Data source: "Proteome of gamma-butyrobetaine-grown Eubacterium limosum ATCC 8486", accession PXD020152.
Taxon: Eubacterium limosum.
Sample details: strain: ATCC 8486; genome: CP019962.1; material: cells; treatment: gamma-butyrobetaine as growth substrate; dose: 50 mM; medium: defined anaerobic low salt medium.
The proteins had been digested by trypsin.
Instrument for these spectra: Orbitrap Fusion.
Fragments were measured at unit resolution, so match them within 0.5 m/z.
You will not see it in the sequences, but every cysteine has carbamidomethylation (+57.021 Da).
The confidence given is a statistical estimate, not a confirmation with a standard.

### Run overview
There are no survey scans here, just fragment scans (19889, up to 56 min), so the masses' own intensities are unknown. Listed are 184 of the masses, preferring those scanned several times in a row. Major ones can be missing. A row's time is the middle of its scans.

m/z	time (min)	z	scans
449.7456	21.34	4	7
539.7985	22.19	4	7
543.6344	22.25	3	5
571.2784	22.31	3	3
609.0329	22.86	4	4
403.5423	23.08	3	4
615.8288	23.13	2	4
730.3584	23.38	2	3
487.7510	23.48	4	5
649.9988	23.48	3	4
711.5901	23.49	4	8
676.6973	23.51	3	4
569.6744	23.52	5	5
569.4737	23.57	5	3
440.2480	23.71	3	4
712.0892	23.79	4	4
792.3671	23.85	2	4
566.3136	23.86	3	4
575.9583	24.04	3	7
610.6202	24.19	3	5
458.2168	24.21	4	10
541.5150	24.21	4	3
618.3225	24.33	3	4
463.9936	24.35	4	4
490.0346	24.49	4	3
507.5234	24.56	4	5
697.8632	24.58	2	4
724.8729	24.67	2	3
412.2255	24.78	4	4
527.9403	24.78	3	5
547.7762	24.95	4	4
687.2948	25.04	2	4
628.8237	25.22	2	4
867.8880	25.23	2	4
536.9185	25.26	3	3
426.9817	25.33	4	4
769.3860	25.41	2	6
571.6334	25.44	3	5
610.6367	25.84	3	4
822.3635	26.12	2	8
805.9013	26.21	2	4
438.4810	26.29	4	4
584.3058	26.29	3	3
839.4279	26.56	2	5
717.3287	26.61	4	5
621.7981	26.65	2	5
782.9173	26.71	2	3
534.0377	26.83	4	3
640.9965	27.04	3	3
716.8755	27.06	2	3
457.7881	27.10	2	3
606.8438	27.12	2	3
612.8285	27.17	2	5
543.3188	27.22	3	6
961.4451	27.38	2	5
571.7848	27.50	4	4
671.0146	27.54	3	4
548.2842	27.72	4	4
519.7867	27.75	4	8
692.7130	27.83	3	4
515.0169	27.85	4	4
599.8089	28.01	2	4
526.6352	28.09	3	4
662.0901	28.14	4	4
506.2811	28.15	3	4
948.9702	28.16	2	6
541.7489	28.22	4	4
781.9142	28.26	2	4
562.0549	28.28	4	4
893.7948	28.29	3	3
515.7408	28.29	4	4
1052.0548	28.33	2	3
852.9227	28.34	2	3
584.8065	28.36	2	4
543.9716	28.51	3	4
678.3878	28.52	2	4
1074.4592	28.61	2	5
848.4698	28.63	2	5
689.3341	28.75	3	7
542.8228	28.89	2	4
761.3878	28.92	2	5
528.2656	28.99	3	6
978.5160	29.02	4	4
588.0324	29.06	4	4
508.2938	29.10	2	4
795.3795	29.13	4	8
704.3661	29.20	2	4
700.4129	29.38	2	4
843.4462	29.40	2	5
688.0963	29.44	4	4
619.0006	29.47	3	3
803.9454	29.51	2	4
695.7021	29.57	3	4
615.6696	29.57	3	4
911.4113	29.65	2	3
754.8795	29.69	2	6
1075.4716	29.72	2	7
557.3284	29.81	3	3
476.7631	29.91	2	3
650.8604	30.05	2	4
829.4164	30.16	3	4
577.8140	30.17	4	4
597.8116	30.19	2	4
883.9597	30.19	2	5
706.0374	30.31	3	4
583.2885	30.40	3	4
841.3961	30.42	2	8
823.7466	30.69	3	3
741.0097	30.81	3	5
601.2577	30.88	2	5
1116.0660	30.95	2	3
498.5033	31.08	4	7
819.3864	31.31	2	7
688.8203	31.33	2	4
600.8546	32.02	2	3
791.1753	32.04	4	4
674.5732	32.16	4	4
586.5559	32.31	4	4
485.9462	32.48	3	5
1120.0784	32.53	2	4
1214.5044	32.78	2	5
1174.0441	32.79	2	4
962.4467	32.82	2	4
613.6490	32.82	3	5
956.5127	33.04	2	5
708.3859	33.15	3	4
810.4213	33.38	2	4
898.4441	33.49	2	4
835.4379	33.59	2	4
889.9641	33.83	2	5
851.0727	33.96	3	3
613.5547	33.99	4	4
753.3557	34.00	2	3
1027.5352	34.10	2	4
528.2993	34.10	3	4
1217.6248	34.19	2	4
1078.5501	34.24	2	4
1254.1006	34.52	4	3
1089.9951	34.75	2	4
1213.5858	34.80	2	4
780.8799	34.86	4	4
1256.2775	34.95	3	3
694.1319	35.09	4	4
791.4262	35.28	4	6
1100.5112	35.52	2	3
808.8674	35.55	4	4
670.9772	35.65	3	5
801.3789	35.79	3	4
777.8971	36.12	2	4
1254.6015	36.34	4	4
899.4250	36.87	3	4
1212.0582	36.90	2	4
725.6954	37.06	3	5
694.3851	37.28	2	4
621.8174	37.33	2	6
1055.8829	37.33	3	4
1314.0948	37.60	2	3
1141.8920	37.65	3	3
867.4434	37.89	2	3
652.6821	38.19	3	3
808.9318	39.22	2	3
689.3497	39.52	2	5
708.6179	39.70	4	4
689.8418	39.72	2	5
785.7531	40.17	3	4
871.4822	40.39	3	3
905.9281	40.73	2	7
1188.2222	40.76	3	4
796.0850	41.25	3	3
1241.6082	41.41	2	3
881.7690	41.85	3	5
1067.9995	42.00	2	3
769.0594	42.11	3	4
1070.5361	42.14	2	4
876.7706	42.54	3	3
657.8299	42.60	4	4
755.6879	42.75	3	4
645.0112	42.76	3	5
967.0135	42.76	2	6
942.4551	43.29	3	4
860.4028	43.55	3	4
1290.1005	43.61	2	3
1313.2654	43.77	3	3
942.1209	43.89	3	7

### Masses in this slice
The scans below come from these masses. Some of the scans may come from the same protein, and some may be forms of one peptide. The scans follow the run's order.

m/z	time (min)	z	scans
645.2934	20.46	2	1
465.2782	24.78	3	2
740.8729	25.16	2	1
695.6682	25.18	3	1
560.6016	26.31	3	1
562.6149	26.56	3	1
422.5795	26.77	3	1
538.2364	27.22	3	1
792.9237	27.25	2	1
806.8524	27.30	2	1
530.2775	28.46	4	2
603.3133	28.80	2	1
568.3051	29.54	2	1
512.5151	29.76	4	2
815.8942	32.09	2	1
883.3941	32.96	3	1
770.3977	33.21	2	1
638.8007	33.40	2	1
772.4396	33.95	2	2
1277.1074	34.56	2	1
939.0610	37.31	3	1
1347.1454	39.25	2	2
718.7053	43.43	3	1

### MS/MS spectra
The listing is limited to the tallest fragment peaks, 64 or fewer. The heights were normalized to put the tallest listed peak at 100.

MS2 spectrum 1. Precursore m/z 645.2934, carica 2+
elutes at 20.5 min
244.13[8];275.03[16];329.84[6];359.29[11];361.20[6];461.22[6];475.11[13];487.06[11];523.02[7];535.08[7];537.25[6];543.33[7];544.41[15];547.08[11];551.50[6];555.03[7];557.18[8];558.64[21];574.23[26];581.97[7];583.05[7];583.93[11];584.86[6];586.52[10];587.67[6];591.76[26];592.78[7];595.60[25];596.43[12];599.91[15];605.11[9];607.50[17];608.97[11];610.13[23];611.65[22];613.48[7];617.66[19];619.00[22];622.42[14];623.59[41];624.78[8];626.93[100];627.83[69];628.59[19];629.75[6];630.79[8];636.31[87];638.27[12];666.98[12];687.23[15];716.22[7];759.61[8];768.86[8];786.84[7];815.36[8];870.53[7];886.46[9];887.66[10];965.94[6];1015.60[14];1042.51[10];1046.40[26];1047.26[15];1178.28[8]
Explained peaks: 636.31 [p-H2O++] | 1046.40 [b10] | 574.23 [y5] | 275.03 [b2] | 1047.26 [b10 M+1] | 687.23 [y6] | 1015.60 [y10] | 475.11 [b4] | 359.29 [y3] | 487.06 [y4] | 886.46 [y9] | 557.18 [y5-NH3] | 815.36 [y8] | 244.13 [y2] | 716.22 [b7]
Sequences that fit: {"NCEAGAISQN(+0.98)PK": 0.90, "NCEAGAISQ(+0.98)NPK": 0.05}
From: (4Fe-4S)-binding protein (B2M23_08025, A0AAC9QTM9)

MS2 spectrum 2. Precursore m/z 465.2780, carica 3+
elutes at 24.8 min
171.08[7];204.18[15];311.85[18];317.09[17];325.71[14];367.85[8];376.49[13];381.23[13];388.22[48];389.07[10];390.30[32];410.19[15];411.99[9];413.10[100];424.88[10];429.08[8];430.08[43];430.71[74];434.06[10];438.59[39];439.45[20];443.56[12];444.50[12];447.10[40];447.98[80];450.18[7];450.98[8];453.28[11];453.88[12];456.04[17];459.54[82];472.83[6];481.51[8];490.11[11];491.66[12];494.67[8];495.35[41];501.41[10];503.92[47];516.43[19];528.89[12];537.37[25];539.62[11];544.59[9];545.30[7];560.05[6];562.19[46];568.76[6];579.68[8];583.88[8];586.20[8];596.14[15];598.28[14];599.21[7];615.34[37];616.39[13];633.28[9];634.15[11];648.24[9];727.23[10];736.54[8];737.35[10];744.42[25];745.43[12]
Explained peaks: 459.54 [p-H2O+++] | 388.22 [y4] | 503.92 [b9++] | 447.10 [b8++] | 615.34 [y6] | 390.30 [b7++] | 744.42 [y7] | 537.37 [b5] | 204.18 [y2] | 325.71 [b6++] | 616.39 [y6 M+1] | 745.43 [y7 M+1] | 389.07 [y4 M+1] | 501.41 [y5] | 450.18 [b4] | 472.83 [y9++]
Sequences that fit: {"KHIASIENIAIGK": 0.99}
From: Sn-glycerol-1-phosphate dehydrogenase (PTZ04_00180, A0ABT5UIC9)

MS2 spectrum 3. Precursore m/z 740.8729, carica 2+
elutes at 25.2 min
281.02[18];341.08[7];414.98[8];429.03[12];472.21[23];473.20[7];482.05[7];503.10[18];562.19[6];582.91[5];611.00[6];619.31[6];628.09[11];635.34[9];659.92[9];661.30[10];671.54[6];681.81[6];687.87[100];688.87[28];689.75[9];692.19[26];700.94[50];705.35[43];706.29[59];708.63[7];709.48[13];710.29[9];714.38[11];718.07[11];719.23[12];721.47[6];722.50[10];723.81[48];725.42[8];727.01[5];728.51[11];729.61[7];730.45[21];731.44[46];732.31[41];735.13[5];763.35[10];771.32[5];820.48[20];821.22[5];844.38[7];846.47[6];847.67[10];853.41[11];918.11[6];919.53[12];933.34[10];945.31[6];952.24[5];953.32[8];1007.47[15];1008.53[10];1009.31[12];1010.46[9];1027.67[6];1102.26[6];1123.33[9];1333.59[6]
Explained peaks: 731.44 [p-H2O++] | 692.19 [y6] | 472.21 [y4] | 820.48 [y8] | 1009.31 [b10] | 919.53 [y9] | 718.07 [b7] | 661.30 [b6] | 763.35 [y7] | 1010.46 [b10 M+1] | 635.34 [y5] | 473.20 [y4 M+1] | 562.19 [b5] | 846.47 [b9] | 771.32 [b8-H2O]
Sequences that fit: {"VESM(+15.99)VVGAGYPVEK": 0.99}
From: Sn-glycerol-1-phosphate dehydrogenase (PTZ04_00180, A0ABT5UIC9)

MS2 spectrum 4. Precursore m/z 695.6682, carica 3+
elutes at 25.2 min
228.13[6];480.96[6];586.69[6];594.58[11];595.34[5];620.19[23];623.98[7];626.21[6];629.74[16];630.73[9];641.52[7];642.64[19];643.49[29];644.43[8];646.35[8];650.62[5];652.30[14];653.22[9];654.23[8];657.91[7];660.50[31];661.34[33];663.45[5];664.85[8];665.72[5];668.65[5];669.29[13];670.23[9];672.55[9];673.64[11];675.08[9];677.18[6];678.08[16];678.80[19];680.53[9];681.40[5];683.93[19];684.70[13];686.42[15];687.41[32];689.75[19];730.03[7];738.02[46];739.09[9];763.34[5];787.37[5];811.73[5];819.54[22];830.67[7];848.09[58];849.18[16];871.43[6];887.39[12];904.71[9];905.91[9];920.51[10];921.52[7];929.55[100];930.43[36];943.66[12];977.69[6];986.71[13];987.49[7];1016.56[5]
Explained peaks: 929.55 [y17++] | 848.09 [y16++] | 738.02 [y14++] | 643.49 [y12-H2O++] | 620.19 [y17+++] | 819.54 [y15++] | 689.75 [p-H2O+++] | 652.30 [y12++] | 986.71 [y18++] | 920.51 [y17-H2O++] | 228.13 [b2] | 871.43 [y8-NH3] | 787.37 [y7]
Sequences that fit: {"LNYGYGNN(+0.98)GKDTNEGVQIK": 0.75, "LNYGYGNNGKDTN(+0.98)EGVQIK": 0.10, "LNYGYGN(+0.98)NGKDTNEGVQIK": 0.05}
From: Cobalamin biosynthesis protein CobQ (B2M23_17725, A0AAC9QX69)

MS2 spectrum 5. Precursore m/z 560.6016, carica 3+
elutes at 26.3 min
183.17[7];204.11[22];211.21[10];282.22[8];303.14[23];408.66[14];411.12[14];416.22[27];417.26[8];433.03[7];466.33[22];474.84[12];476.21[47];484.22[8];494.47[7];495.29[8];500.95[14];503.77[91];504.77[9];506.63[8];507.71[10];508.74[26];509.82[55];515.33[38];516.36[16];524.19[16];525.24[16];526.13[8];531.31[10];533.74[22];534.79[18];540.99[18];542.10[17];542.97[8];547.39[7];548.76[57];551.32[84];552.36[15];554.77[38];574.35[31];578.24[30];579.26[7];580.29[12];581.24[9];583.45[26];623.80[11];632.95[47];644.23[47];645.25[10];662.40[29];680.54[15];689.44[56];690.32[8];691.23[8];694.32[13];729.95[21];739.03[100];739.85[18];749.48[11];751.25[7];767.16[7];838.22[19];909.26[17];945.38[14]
Explained peaks: 739.03 [b13++] | 689.44 [b12++] | 509.82 [b9++] | 644.23 [b5] | 632.95 [b11++] | 554.77 [p-H2O+++] | 515.33 [y5] | 574.35 [b10-H2O++ or y11-H2O++] | 662.40 [y6] | 416.22 [y4] | 583.45 [y11++ or b10++] | 303.14 [y3] | 466.33 [b8++] | 204.11 [y2] | 729.95 [b13-H2O++] | 516.36 [y5 M+1] | 408.66 [b7++] | 749.48 [y7] | 623.80 [b11-H2O++] | 645.25 [b5 M+1] | 417.26 [y4 M+1] | 433.03 [y8++]
Sequences that fit: {"RQDDEGDDSFVIVGK": 0.99}
From: 23S rRNA (Guanosine(2251)-2'-O)-methyltransferase RlmB (rlmB, A0ABT5USK0)

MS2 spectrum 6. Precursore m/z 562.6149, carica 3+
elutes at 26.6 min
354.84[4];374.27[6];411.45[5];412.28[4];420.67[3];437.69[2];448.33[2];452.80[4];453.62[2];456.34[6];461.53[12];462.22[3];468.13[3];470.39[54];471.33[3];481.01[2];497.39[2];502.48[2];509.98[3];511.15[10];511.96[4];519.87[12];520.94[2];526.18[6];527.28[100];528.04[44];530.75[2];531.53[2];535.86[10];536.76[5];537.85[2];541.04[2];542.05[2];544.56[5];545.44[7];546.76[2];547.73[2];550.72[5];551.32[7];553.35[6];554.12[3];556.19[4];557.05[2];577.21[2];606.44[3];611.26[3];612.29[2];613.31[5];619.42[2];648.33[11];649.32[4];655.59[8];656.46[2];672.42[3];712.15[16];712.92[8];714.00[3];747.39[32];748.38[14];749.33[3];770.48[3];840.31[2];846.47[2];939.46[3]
Explained peaks: 470.39 [b9++] | 747.39 [y7] | 748.38 [y7 M+1] | 519.87 [b10++] | 648.33 [y6] | 511.15 [b10-H2O++ or b10-NH3++] | 649.32 [y6 M+1] | 770.48 [b15++] | 939.46 [b9] | 577.21 [y5] | 840.31 [b8] | 846.47 [y8]
Sequences that fit: {"SHSTQANNVVAEMGLK": 0.99}
From: Sugar-binding domain-containing protein (PTZ04_14505, A0ABT5UR84)

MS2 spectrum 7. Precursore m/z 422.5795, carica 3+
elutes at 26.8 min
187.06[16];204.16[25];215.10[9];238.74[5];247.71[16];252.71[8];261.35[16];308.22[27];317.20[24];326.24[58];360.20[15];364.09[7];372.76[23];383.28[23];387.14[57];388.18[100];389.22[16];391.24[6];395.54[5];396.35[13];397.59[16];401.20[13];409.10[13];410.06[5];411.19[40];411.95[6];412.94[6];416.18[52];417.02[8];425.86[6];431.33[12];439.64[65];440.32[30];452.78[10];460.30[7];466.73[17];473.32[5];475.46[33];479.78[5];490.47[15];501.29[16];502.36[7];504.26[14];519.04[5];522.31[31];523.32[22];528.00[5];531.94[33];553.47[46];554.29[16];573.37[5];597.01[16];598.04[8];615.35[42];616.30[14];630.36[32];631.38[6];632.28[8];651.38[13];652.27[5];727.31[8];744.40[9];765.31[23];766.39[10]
Relative to scan 2, the neutral mass is about 128.10 Da lighter. Shared peaks include scan 2's y2, y4, y5, y6 and y7. Moved by the same mass, divided by the ion's charge: that scan's b5 to 409.10 (b4 here), b7++ to 326.24 (b6++ here), b8++ to 383.28 (b7++ here), b9++ to 439.64 (b8++ here).
Explained peaks: 388.18 [y4] | 439.64 [b8++] | 326.24 [b6++] | 615.35 [y6] | 531.94 [b10++] | 475.46 [b9++] | 522.31 [b5] | 308.22 [y6++] | 204.16 [y2] | 317.20 [y3] | 765.31 [b7] | 372.76 [y7++] | 383.28 [b7++] | 187.06 [y2-NH3] | 389.22 [y4 M+1] | 501.29 [y5] | 504.26 [b5-H2O] | 616.30 [y6 M+1] | 651.38 [b6] | 409.10 [b4] | 766.39 [b7 M+1] | 744.40 [y7] | 502.36 [y5 M+1] | 391.24 [b4-H2O] | 652.27 [b6 M+1]
Sequences that fit: {"HIASIENIAIGK": 0.99}
From: Sn-glycerol-1-phosphate dehydrogenase (PTZ04_00180, A0ABT5UIC9)

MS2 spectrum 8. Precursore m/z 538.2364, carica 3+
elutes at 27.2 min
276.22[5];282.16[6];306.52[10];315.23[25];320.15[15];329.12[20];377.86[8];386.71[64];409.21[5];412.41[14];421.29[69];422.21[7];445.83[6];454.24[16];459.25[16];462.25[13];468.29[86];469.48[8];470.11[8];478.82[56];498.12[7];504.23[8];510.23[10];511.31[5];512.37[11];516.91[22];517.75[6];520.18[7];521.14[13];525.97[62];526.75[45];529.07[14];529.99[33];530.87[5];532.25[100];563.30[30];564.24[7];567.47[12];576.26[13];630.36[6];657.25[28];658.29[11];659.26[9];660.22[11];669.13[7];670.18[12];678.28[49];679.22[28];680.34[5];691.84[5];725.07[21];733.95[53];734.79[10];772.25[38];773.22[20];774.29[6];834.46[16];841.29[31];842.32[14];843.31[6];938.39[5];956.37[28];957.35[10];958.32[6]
Explained peaks: 532.25 [p-H2O+++] | 468.29 [b8++] | 421.29 [y6++] | 386.71 [b7++] | 525.97 [b9++] | 478.82 [y7++] | 733.95 [b12++] | 678.28 [y5] | 772.25 [b7] | 841.29 [y6] | 563.30 [y4] | 679.22 [y5 M+1] | 657.25 [b6] | 956.37 [y7] | 516.91 [b9-H2O++] | 329.12 [b6++] | 773.22 [b7 M+1] | 459.25 [b8-H2O++] | 320.15 [b6-H2O++] | 842.32 [y6 M+1] | 576.26 [b10++] | 462.25 [y3] | 658.29 [b6 M+1] | 660.22 [y5-H2O or b11-H2O++] | 957.35 [y7 M+1] | 510.23 [b5] | 564.24 [y4 M+1] | 282.16 [y4++] | 938.39 [y7-H2O] | 409.21 [b4] | 276.22 [y2]
Sequences that fit: {"AHAETFDYDTWEK": 0.99}
From: Sn-glycerol-1-phosphate dehydrogenase (PTZ04_00180, A0ABT5UIC9)

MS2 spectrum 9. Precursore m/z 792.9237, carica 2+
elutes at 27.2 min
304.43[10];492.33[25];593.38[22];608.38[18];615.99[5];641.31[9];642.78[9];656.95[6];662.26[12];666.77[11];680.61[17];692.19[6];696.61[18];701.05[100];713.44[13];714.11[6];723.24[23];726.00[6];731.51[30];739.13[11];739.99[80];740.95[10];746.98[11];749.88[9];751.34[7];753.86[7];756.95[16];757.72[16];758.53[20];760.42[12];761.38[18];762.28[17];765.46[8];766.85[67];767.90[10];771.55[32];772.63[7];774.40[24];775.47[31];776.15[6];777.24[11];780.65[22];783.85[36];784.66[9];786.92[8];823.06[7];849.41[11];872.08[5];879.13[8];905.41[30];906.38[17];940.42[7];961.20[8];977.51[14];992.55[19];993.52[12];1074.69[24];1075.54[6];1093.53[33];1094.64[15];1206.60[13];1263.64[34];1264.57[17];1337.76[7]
Explained peaks: 701.05 [y13++] | 783.85 [p-H2O++] | 1263.64 [y12] | 1093.53 [y10] | 905.41 [y8] | 492.33 [b5] | 593.38 [b6] | 992.55 [y9] | 608.38 [y5] | 1264.57 [y12 M+1] | 906.38 [y8 M+1] | 757.72 [y14++] | 1094.64 [y10 M+1] | 977.51 [b10] | 1206.60 [y11] | 993.52 [y9 M+1] | 1337.76 [b13]
Sequences that fit: {"ALHGLTSPAEFNVTK": 0.99}
From: Sn-glycerol-1-phosphate dehydrogenase (PTZ04_00180, A0ABT5UIC9)

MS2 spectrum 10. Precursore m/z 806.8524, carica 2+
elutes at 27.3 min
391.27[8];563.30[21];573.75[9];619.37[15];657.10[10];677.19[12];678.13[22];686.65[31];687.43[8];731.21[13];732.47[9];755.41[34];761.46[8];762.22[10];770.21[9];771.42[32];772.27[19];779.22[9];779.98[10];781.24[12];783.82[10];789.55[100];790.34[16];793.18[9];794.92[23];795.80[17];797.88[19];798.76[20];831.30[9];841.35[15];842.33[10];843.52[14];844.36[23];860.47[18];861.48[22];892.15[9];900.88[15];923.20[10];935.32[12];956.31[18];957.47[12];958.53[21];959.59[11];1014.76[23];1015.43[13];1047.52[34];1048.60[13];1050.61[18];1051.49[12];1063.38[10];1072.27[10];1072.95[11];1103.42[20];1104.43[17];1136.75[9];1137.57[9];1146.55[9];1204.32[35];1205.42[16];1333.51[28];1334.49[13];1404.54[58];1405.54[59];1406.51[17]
Same neutral mass as scan 8, at another charge and at about the same time. The peaks in common include that scan's y4, y5, y6 and y7.
Explained peaks: 1405.54 [y11 M+1] | 1404.54 [y11] | 1204.32 [y9] | 771.42 [y12++] | 1333.51 [y10] | 678.13 [y5] | 563.30 [y4] | 1103.42 [y8] | 797.88 [p-H2O++] | 956.31 [y7] | 1104.43 [y8 M+1] | 1205.42 [y9 M+1] | 841.35 [y6] | 1334.49 [y10 M+1] | 935.32 [b8] | 957.47 [y7 M+1] | 842.33 [y6 M+1]
Sequences that fit: {"AHAETFDYDTWEK": 0.99}
From: Sn-glycerol-1-phosphate dehydrogenase (PTZ04_00180, A0ABT5UIC9)

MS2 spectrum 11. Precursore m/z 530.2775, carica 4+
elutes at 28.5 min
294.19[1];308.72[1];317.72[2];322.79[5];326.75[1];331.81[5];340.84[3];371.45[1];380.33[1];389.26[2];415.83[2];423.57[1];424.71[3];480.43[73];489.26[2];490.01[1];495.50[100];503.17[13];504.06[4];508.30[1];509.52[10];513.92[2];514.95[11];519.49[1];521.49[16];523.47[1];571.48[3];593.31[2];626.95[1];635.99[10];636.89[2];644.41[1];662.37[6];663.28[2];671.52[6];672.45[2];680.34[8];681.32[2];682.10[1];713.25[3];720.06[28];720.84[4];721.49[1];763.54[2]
Explained peaks: 480.43 [y12+++ or b10-H2O++] | 720.06 [y12++ or b14++] | 509.52 [y13+++] | 635.99 [y10++] | 671.52 [y11++] | 424.71 [b9++] | 571.48 [y9++] | 389.26 [b8++]
Sequences that fit: {"ALHGLTSPAEFNVTKEEFK": 0.99}
From: Sn-glycerol-1-phosphate dehydrogenase (PTZ04_00180, A0ABT5UIC9)

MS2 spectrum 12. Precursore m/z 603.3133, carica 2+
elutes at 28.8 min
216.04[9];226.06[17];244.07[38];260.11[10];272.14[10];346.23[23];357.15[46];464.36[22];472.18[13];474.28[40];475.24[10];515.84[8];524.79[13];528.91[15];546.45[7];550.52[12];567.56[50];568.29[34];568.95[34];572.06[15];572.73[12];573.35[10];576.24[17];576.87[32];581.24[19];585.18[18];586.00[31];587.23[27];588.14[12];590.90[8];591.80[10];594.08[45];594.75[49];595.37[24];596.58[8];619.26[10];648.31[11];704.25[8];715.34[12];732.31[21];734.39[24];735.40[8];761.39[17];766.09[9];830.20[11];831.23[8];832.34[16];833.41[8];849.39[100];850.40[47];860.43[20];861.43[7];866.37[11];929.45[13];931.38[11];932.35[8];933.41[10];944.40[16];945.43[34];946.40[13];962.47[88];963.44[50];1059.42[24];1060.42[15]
Explained peaks: 849.39 [y7] | 962.47 [y8] | 963.44 [y8 M+1] | 594.75 [p-H2O++] | 850.40 [y7 M+1] | 357.15 [b3] | 474.28 [y4] | 244.07 [b2] | 1059.42 [b9] | 734.39 [y6] | 346.23 [y3] | 732.31 [b6] | 860.43 [b7] | 226.06 [b2-H2O] | 832.34 [y7-NH3 or a7] | 1060.42 [b9 M+1] | 472.18 [b4] | 715.34 [b6-NH3] | 931.38 [b8] | 475.24 [y4 M+1] | 619.26 [b5] | 216.04 [a2] | 735.40 [y6 M+1] | 932.35 [b8 M+1] | 546.45 [y9++] | 861.43 [b7 M+1]
Sequences that fit: {"NEIDFLQAQK": 0.99}
From: Sugar-binding domain-containing protein (PTZ04_14505, A0ABT5UR84)

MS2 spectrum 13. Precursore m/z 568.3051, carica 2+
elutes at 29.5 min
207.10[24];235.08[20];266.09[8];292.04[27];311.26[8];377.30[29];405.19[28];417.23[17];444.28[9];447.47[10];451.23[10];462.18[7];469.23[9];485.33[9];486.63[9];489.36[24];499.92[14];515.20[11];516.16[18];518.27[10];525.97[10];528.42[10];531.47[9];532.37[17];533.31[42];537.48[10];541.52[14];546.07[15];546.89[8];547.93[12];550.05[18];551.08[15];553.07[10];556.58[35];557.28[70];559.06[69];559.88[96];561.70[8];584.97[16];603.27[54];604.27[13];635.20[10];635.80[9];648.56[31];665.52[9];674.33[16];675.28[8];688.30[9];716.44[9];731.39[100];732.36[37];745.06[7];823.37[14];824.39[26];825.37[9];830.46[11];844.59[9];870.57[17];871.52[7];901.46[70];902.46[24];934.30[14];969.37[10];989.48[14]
Explained peaks: 731.39 [y7] | 901.46 [y9] | 559.06 [p-H2O++] | 603.27 [y5] | 533.31 [b6] | 732.36 [y7 M+1] | 377.30 [a4] | 405.19 [b4] | 292.04 [b3] | 902.46 [y9 M+1] | 207.10 [a2] | 235.08 [b2] | 674.33 [y6] | 989.48 [b10] | 604.27 [y5 M+1] | 515.20 [b6-H2O] | 451.23 [y9++] | 844.59 [y8] | 444.28 [b5-H2O] | 675.28 [y6 M+1] | 462.18 [b5]
Sequences that fit: {"SFGLGADEVIK": 0.99}
From: Sn-glycerol-1-phosphate dehydrogenase (PTZ04_00180, A0ABT5UIC9)

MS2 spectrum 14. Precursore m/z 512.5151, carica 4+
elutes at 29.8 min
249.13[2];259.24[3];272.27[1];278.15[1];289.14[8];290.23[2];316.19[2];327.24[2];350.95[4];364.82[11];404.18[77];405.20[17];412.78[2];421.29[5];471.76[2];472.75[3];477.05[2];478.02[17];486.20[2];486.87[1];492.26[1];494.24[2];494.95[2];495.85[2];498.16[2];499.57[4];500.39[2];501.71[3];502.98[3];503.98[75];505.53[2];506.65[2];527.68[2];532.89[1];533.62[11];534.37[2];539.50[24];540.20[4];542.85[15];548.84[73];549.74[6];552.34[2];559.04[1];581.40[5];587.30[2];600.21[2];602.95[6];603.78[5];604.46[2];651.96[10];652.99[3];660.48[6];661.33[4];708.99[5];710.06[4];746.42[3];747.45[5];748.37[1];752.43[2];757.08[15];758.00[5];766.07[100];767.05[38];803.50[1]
Explained peaks: 766.07 [b13++] | 404.18 [y3] | 548.84 [b14+++] | 478.02 [b8++] | 405.20 [y3 M+1] | 757.08 [b13-H2O++] | 364.82 [b6++ or b9+++] | 289.14 [y2] | 660.48 [y11++] | 602.95 [b10++] | 708.99 [b12++] | 746.42 [y6]
Sequences that fit: {"LHANYELLHLPDNIDNR": 0.99}
From: Sugar-binding domain-containing protein (PTZ04_14505, A0ABT5UR84)

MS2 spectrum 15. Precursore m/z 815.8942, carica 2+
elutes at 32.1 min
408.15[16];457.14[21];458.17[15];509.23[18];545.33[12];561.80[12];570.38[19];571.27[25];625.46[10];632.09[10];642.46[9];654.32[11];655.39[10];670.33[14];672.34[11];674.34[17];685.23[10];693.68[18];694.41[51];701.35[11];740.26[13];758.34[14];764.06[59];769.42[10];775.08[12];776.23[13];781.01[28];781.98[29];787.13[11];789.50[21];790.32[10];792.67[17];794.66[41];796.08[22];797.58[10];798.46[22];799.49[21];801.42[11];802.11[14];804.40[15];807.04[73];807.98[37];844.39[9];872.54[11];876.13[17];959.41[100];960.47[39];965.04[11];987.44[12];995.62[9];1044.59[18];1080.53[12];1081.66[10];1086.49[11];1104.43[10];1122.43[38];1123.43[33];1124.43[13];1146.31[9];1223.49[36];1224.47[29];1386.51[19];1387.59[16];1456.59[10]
Explained peaks: 959.41 [y8] | 807.04 [p-H2O++] | 960.47 [y8 M+1] | 1122.43 [y9] | 1223.49 [y10] | 1123.43 [y9 M+1] | 1224.47 [y10 M+1] | 1386.51 [y11] | 509.23 [b4] | 674.34 [y5] | 408.15 [b3] | 1387.59 [y11 M+1] | 561.80 [y9++] | 545.33 [y4] | 672.34 [b5] | 1086.49 [b9] | 1104.43 [y9-H2O] | 1456.59 [b12] | 844.39 [y7]
Sequences that fit: {"MLYTYN(+0.98)GLEQLER": 0.98}
From: Sugar-binding domain-containing protein (PTZ04_14505, A0ABT5UR84)

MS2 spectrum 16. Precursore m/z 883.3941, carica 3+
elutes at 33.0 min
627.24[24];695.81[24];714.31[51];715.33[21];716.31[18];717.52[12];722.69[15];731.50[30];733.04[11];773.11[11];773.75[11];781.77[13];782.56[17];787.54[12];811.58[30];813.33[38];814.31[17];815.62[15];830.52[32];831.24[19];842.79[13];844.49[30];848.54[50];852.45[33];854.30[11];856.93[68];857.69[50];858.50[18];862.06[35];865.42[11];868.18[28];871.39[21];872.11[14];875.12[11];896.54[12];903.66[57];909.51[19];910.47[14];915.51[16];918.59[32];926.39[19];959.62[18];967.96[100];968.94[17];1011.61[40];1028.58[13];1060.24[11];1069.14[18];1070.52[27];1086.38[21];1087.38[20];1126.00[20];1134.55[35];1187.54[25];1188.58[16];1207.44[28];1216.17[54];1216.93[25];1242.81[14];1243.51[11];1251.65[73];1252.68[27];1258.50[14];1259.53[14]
Explained peaks: 967.96 [b18++] | 1251.65 [b23++] | 903.66 [y16++] | 1216.17 [b22++] | 714.31 [y6] | 1011.61 [b19++] | 813.33 [y7] | 1134.55 [b21++] | 862.06 [b16++] | 918.59 [b17++] | 731.50 [b14++] | 1187.54 [y10] | 695.81 [b13++ or y12++] | 627.24 [y5] | 715.33 [y6 M+1] | 1086.38 [y9 or b10-NH3] | 909.51 [b17-H2O++ or y8-NH3] | 926.39 [y8] | 1069.14 [b20++] | 814.31 [y7 M+1] | 1188.58 [y10 M+1] | 1259.53 [b12] | 1258.50 [y11] | 781.77 [b15++]
Sequences that fit: {"GEYGQLHGTCVGMATCIVSDMYAK": 0.99}
From: Sn-glycerol-1-phosphate dehydrogenase (PTZ04_00180, A0ABT5UIC9)

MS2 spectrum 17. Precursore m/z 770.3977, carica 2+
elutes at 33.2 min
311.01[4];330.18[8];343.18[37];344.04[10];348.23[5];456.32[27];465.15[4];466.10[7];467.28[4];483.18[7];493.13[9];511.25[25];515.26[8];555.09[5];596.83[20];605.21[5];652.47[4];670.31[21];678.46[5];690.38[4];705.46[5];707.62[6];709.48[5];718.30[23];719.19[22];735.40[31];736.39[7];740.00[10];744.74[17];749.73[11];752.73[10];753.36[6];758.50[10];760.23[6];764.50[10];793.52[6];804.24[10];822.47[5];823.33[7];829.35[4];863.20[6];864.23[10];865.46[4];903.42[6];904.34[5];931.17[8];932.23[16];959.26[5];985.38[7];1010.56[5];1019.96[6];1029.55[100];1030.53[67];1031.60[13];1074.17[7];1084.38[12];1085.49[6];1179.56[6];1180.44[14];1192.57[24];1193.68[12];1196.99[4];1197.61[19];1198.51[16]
Explained peaks: 1029.55 [y9] | 1030.53 [y9 M+1] | 343.18 [y3] | 456.32 [y4] | 511.25 [b4] | 1192.57 [y10] | 718.30 [y6] | 670.31 [y11++] | 596.83 [y10++] | 1197.61 [b10] | 1198.51 [b10 M+1] | 1193.68 [y10 M+1] | 1084.38 [b9] | 804.24 [b7-H2O] | 493.13 [b4-H2O] | 515.26 [y9++] | 330.18 [b3-H2O] | 483.18 [a4] | 985.38 [b8] | 1179.56 [b10-H2O] | 1085.49 [b9 M+1] | 348.23 [b3] | 822.47 [b7]
Sequences that fit: {"EAFYPDVYVIPAR": 0.99}
From: Sugar-binding domain-containing protein (PTZ04_14505, A0ABT5UR84)

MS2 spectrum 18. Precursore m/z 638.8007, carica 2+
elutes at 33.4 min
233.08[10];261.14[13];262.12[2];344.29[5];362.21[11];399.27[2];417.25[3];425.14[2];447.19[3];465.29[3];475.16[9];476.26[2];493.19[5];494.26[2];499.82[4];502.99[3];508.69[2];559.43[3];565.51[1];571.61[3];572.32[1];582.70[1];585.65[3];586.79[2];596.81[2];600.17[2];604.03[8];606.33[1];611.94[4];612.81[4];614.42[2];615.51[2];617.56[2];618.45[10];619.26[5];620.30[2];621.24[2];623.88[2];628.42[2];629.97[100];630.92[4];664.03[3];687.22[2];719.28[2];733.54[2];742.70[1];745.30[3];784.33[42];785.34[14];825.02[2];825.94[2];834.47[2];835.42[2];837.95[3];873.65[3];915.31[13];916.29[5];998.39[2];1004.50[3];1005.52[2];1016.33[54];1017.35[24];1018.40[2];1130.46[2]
Explained peaks: 629.97 [p-H2O++] | 1016.33 [y8] | 784.33 [y6] | 1017.35 [y8 M+1] | 785.34 [y6 M+1] | 261.14 [b2] | 915.31 [y7] | 362.21 [b3] | 233.08 [a2] | 475.16 [b4-H2O] | 493.19 [b4] | 916.29 [y7 M+1] | 465.29 [a4] | 508.69 [y8++] | 476.26 [b4-H2O M+1] | 687.22 [y5] | 425.14 [y3] | 1130.46 [b9] | 494.26 [b4 M+1]
Sequences that fit: {"FLTMPFDYDK": 0.99}
From: Sn-glycerol-1-phosphate dehydrogenase (PTZ04_00180, A0ABT5UIC9)

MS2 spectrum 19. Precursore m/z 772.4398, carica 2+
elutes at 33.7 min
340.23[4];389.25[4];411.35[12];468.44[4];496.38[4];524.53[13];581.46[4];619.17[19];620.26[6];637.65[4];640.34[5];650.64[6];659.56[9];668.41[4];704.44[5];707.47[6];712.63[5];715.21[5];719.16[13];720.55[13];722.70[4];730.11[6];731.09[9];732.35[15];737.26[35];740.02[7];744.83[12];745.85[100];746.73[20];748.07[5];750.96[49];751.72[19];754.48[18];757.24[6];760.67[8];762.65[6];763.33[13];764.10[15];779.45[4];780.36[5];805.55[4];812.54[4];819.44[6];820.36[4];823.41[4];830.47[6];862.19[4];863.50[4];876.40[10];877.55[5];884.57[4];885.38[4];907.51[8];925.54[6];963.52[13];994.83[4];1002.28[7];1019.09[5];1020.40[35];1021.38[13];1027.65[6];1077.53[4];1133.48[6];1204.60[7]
Explained peaks: 1020.40 [y10] | 619.17 [y5] | 732.35 [y6] | 524.53 [b5] | 963.52 [y9] | 1021.38 [y10 M+1] | 763.33 [p-H2O++] | 411.35 [b4] | 876.40 [y8] | 659.56 [y13++] | 907.51 [b10-H2O] | 1204.60 [y12] | 925.54 [b10] | 620.26 [y5 M+1] | 707.47 [b8-H2O] | 1133.48 [y11] | 819.44 [y7] | 877.55 [y8 M+1] | 581.46 [b6] | 389.25 [y3] | 668.41 [b7] | 340.23 [b3] | 812.54 [b9] | 496.38 [a5] | 820.36 [y7 M+1]
Sequences that fit: {"LIIAIGSGSLN(+0.98)DLTR": 0.90}
From: Sn-glycerol-1-phosphate dehydrogenase (PTZ04_00180, A0ABT5UIC9)

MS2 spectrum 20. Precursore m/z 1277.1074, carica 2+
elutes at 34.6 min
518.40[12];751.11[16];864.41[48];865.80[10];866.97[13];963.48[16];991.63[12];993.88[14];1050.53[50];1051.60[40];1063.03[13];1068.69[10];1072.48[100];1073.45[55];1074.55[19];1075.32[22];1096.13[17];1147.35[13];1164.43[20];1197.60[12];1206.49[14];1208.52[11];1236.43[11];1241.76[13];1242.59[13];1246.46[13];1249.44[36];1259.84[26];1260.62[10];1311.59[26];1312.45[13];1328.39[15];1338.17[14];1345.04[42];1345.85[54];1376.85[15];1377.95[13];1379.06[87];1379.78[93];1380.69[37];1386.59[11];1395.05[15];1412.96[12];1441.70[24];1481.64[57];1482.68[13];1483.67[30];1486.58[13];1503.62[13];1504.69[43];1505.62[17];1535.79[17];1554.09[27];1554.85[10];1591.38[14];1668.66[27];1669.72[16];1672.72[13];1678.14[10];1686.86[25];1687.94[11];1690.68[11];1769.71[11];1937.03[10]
Explained peaks: 1050.53 [y9] | 864.41 [y7] | 1051.60 [y9 M+1] | 1668.66 [y14] | 1311.59 [y11] | 1669.72 [y14 M+1] | 963.48 [y8] | 1672.72 [b15-NH3] | 1486.58 [b13-NH3] | 1242.59 [b11] | 1312.45 [y11 M+1] | 1503.62 [b13] | 1197.60 [y10] | 518.40 [y4] | 1769.71 [y15]
Sequences that fit: {"IIADNQETDLENFSVNMTLEEK": 0.90}
From: Cobalamin biosynthesis protein CobQ (B2M23_17725, A0AAC9QX69)

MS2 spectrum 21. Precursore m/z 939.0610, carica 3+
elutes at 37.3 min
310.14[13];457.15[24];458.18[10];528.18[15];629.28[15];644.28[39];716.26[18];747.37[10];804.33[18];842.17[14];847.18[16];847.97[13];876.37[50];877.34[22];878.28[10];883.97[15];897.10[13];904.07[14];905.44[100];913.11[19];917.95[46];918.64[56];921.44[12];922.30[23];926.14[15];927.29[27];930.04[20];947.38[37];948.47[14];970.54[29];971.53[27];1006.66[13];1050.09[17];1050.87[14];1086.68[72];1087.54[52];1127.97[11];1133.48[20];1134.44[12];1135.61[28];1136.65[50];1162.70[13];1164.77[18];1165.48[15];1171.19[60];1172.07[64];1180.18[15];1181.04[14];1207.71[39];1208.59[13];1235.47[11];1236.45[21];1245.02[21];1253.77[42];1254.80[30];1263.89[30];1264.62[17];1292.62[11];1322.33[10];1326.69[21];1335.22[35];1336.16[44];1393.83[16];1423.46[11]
Explained peaks: 1086.68 [y17++] | 1171.19 [b20-H2O++] | 876.37 [y7] | 1253.77 [b21++] | 644.28 [b6] | 947.38 [y8] | 1335.22 [b22++] | 970.54 [b16++] | 1135.61 [b19-H2O++] | 457.15 [y3] | 877.34 [y7 M+1] | 1133.48 [y9] | 804.33 [b7] | 716.26 [y6] | 629.28 [y5] | 1180.18 [b20++] | 528.18 [y4] | 883.97 [y14++] | 948.47 [y8 M+1] | 842.17 [b14++] | 1006.66 [y16++] | 310.14 [y2] | 1134.44 [y9 M+1] | 1322.33 [b11] | 458.18 [y3 M+1] | 747.37 [y12++]
Sequences that fit: {"VTDQSLCMNCLACEWACSTAFYK": 0.99}
From: (4Fe-4S)-binding protein (B2M23_08025, A0AAC9QTM9)

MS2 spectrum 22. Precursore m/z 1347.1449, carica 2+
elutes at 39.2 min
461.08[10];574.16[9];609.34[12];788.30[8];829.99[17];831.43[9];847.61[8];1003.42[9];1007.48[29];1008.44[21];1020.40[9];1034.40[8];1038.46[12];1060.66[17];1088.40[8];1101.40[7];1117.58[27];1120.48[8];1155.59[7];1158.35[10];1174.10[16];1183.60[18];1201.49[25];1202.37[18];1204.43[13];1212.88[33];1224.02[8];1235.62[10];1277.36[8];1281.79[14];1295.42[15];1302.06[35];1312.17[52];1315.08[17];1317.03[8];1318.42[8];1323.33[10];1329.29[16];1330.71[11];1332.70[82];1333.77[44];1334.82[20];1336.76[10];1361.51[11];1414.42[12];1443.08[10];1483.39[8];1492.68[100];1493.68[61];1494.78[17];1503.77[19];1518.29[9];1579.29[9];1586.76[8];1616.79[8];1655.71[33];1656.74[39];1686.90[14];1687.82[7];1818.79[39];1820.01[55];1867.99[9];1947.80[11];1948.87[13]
Explained peaks: 1492.68 [y13] | 1332.70 [y12] | 1493.68 [y13 M+1] | 1333.77 [y12 M+1] | 1656.74 [y14 M+1] | 1818.79 [y15] | 1655.71 [y14] | 1007.48 [y9] | 1201.49 [b10] | 1008.44 [y9 M+1] | 1202.37 [b10 M+1] | 1060.66 [y18++] | 1281.79 [y22++] | 1948.87 [y16 M+1] | 609.34 [y5] | 1038.46 [b9] | 1361.51 [b11] | 1947.80 [y16] | 461.08 [b4] | 1235.62 [y11] | 574.16 [b5] | 1003.42 [y17++] | 1020.40 [b9-H2O]
Sequences that fit: {"MSELIN(+0.98)GEYYCPEVGELVLYSVK": 0.75}
From: Sn-glycerol-1-phosphate dehydrogenase (PTZ04_00180, A0ABT5UIC9), if the peptide is right

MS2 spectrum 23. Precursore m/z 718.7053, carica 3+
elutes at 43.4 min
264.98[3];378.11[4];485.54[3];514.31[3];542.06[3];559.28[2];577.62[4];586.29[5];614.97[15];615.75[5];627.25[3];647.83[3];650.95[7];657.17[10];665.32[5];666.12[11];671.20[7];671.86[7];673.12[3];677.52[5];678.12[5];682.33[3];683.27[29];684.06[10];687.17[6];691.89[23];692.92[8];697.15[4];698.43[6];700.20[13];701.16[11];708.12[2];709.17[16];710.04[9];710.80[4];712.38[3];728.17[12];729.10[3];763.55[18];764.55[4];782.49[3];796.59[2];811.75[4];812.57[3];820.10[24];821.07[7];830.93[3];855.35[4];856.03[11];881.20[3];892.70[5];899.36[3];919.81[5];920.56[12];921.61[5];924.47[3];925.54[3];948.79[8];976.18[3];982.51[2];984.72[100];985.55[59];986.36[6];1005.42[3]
Explained peaks: -
Sequences that fit: not identified

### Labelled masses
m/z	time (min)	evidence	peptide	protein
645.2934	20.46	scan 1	NCEAGAISQN(+0.98)PK (site uncertain)	(4Fe-4S)-binding protein (A0AAC9QTM9)
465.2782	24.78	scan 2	KHIASIENIAIGK	Sn-glycerol-1-phosphate dehydrogenase (A0ABT5UIC9)
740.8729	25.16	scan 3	VESM(+15.99)VVGAGYPVEK	Sn-glycerol-1-phosphate dehydrogenase (A0ABT5UIC9)
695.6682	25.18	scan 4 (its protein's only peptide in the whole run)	LNYGYGNN(+0.98)GKDTNEGVQIK (site uncertain)	Cobalamin biosynthesis protein CobQ (A0AAC9QX69) (rests on one peptide)
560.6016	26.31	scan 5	RQDDEGDDSFVIVGK	rlmB
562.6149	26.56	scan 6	SHSTQANNVVAEMGLK	Sugar-binding domain-containing protein (A0ABT5UR84)
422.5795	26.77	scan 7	HIASIENIAIGK	Sn-glycerol-1-phosphate dehydrogenase (A0ABT5UIC9)
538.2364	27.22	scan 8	AHAETFDYDTWEK	Sn-glycerol-1-phosphate dehydrogenase (A0ABT5UIC9)
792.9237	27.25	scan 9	ALHGLTSPAEFNVTK	Sn-glycerol-1-phosphate dehydrogenase (A0ABT5UIC9)
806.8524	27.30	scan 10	AHAETFDYDTWEK	Sn-glycerol-1-phosphate dehydrogenase (A0ABT5UIC9)
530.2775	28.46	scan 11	ALHGLTSPAEFNVTKEEFK	Sn-glycerol-1-phosphate dehydrogenase (A0ABT5UIC9)
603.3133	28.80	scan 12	NEIDFLQAQK	Sugar-binding domain-containing protein (A0ABT5UR84)
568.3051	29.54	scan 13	SFGLGADEVIK	Sn-glycerol-1-phosphate dehydrogenase (A0ABT5UIC9)
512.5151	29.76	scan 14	LHANYELLHLPDNIDNR	Sugar-binding domain-containing protein (A0ABT5UR84)
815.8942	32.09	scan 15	MLYTYN(+0.98)GLEQLER	Sugar-binding domain-containing protein (A0ABT5UR84)
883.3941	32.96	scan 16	GEYGQLHGTCVGMATCIVSDMYAK	Sn-glycerol-1-phosphate dehydrogenase (A0ABT5UIC9)
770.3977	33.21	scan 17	EAFYPDVYVIPAR	Sugar-binding domain-containing protein (A0ABT5UR84)
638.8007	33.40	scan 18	FLTMPFDYDK	Sn-glycerol-1-phosphate dehydrogenase (A0ABT5UIC9)
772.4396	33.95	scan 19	LIIAIGSGSLN(+0.98)DLTR	Sn-glycerol-1-phosphate dehydrogenase (A0ABT5UIC9)
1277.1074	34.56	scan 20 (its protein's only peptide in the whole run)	IIADNQETDLENFSVNMTLEEK	Cobalamin biosynthesis protein CobQ (A0AAC9QX69) (rests on one peptide)
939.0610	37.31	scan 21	VTDQSLCMNCLACEWACSTAFYK	(4Fe-4S)-binding protein (A0AAC9QTM9)
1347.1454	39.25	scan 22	MSELIN(+0.98)GEYYCPEVGELVLYSVK (uncertain)	Sn-glycerol-1-phosphate dehydrogenase (A0ABT5UIC9), if the peptide is right
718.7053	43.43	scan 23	no label	-

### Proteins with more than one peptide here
- Scans 1 and 21: 2 peptides of (4Fe-4S)-binding protein (B2M23_08025, A0AAC9QTM9). These scans cover residues 6-28 and 63-74 of its 131 residues.
- Scans 2, 3, 7, 8, 9, 10, 11, 13, 16, 18 and 19: 10 peptides of Sn-glycerol-1-phosphate dehydrogenase (PTZ04_00180, A0ABT5UIC9). These scans cover residues 23-35, 78-91, 119-133, 294-327, 330-342, 347-357 and 404-422 of its 460 residues. Scan 22 may belong here too.
- Scans 4 and 20: 2 peptides of Cobalamin biosynthesis protein CobQ (B2M23_17725, A0AAC9QX69). These scans cover residues 171-189 and 214-235 of its 256 residues.
- Scans 6, 12, 14, 15 and 17: 5 peptides of Sugar-binding domain-containing protein (PTZ04_14505, A0ABT5UR84). These scans cover residues 74-83, 108-120, 183-195 and 201-233 of its 362 residues.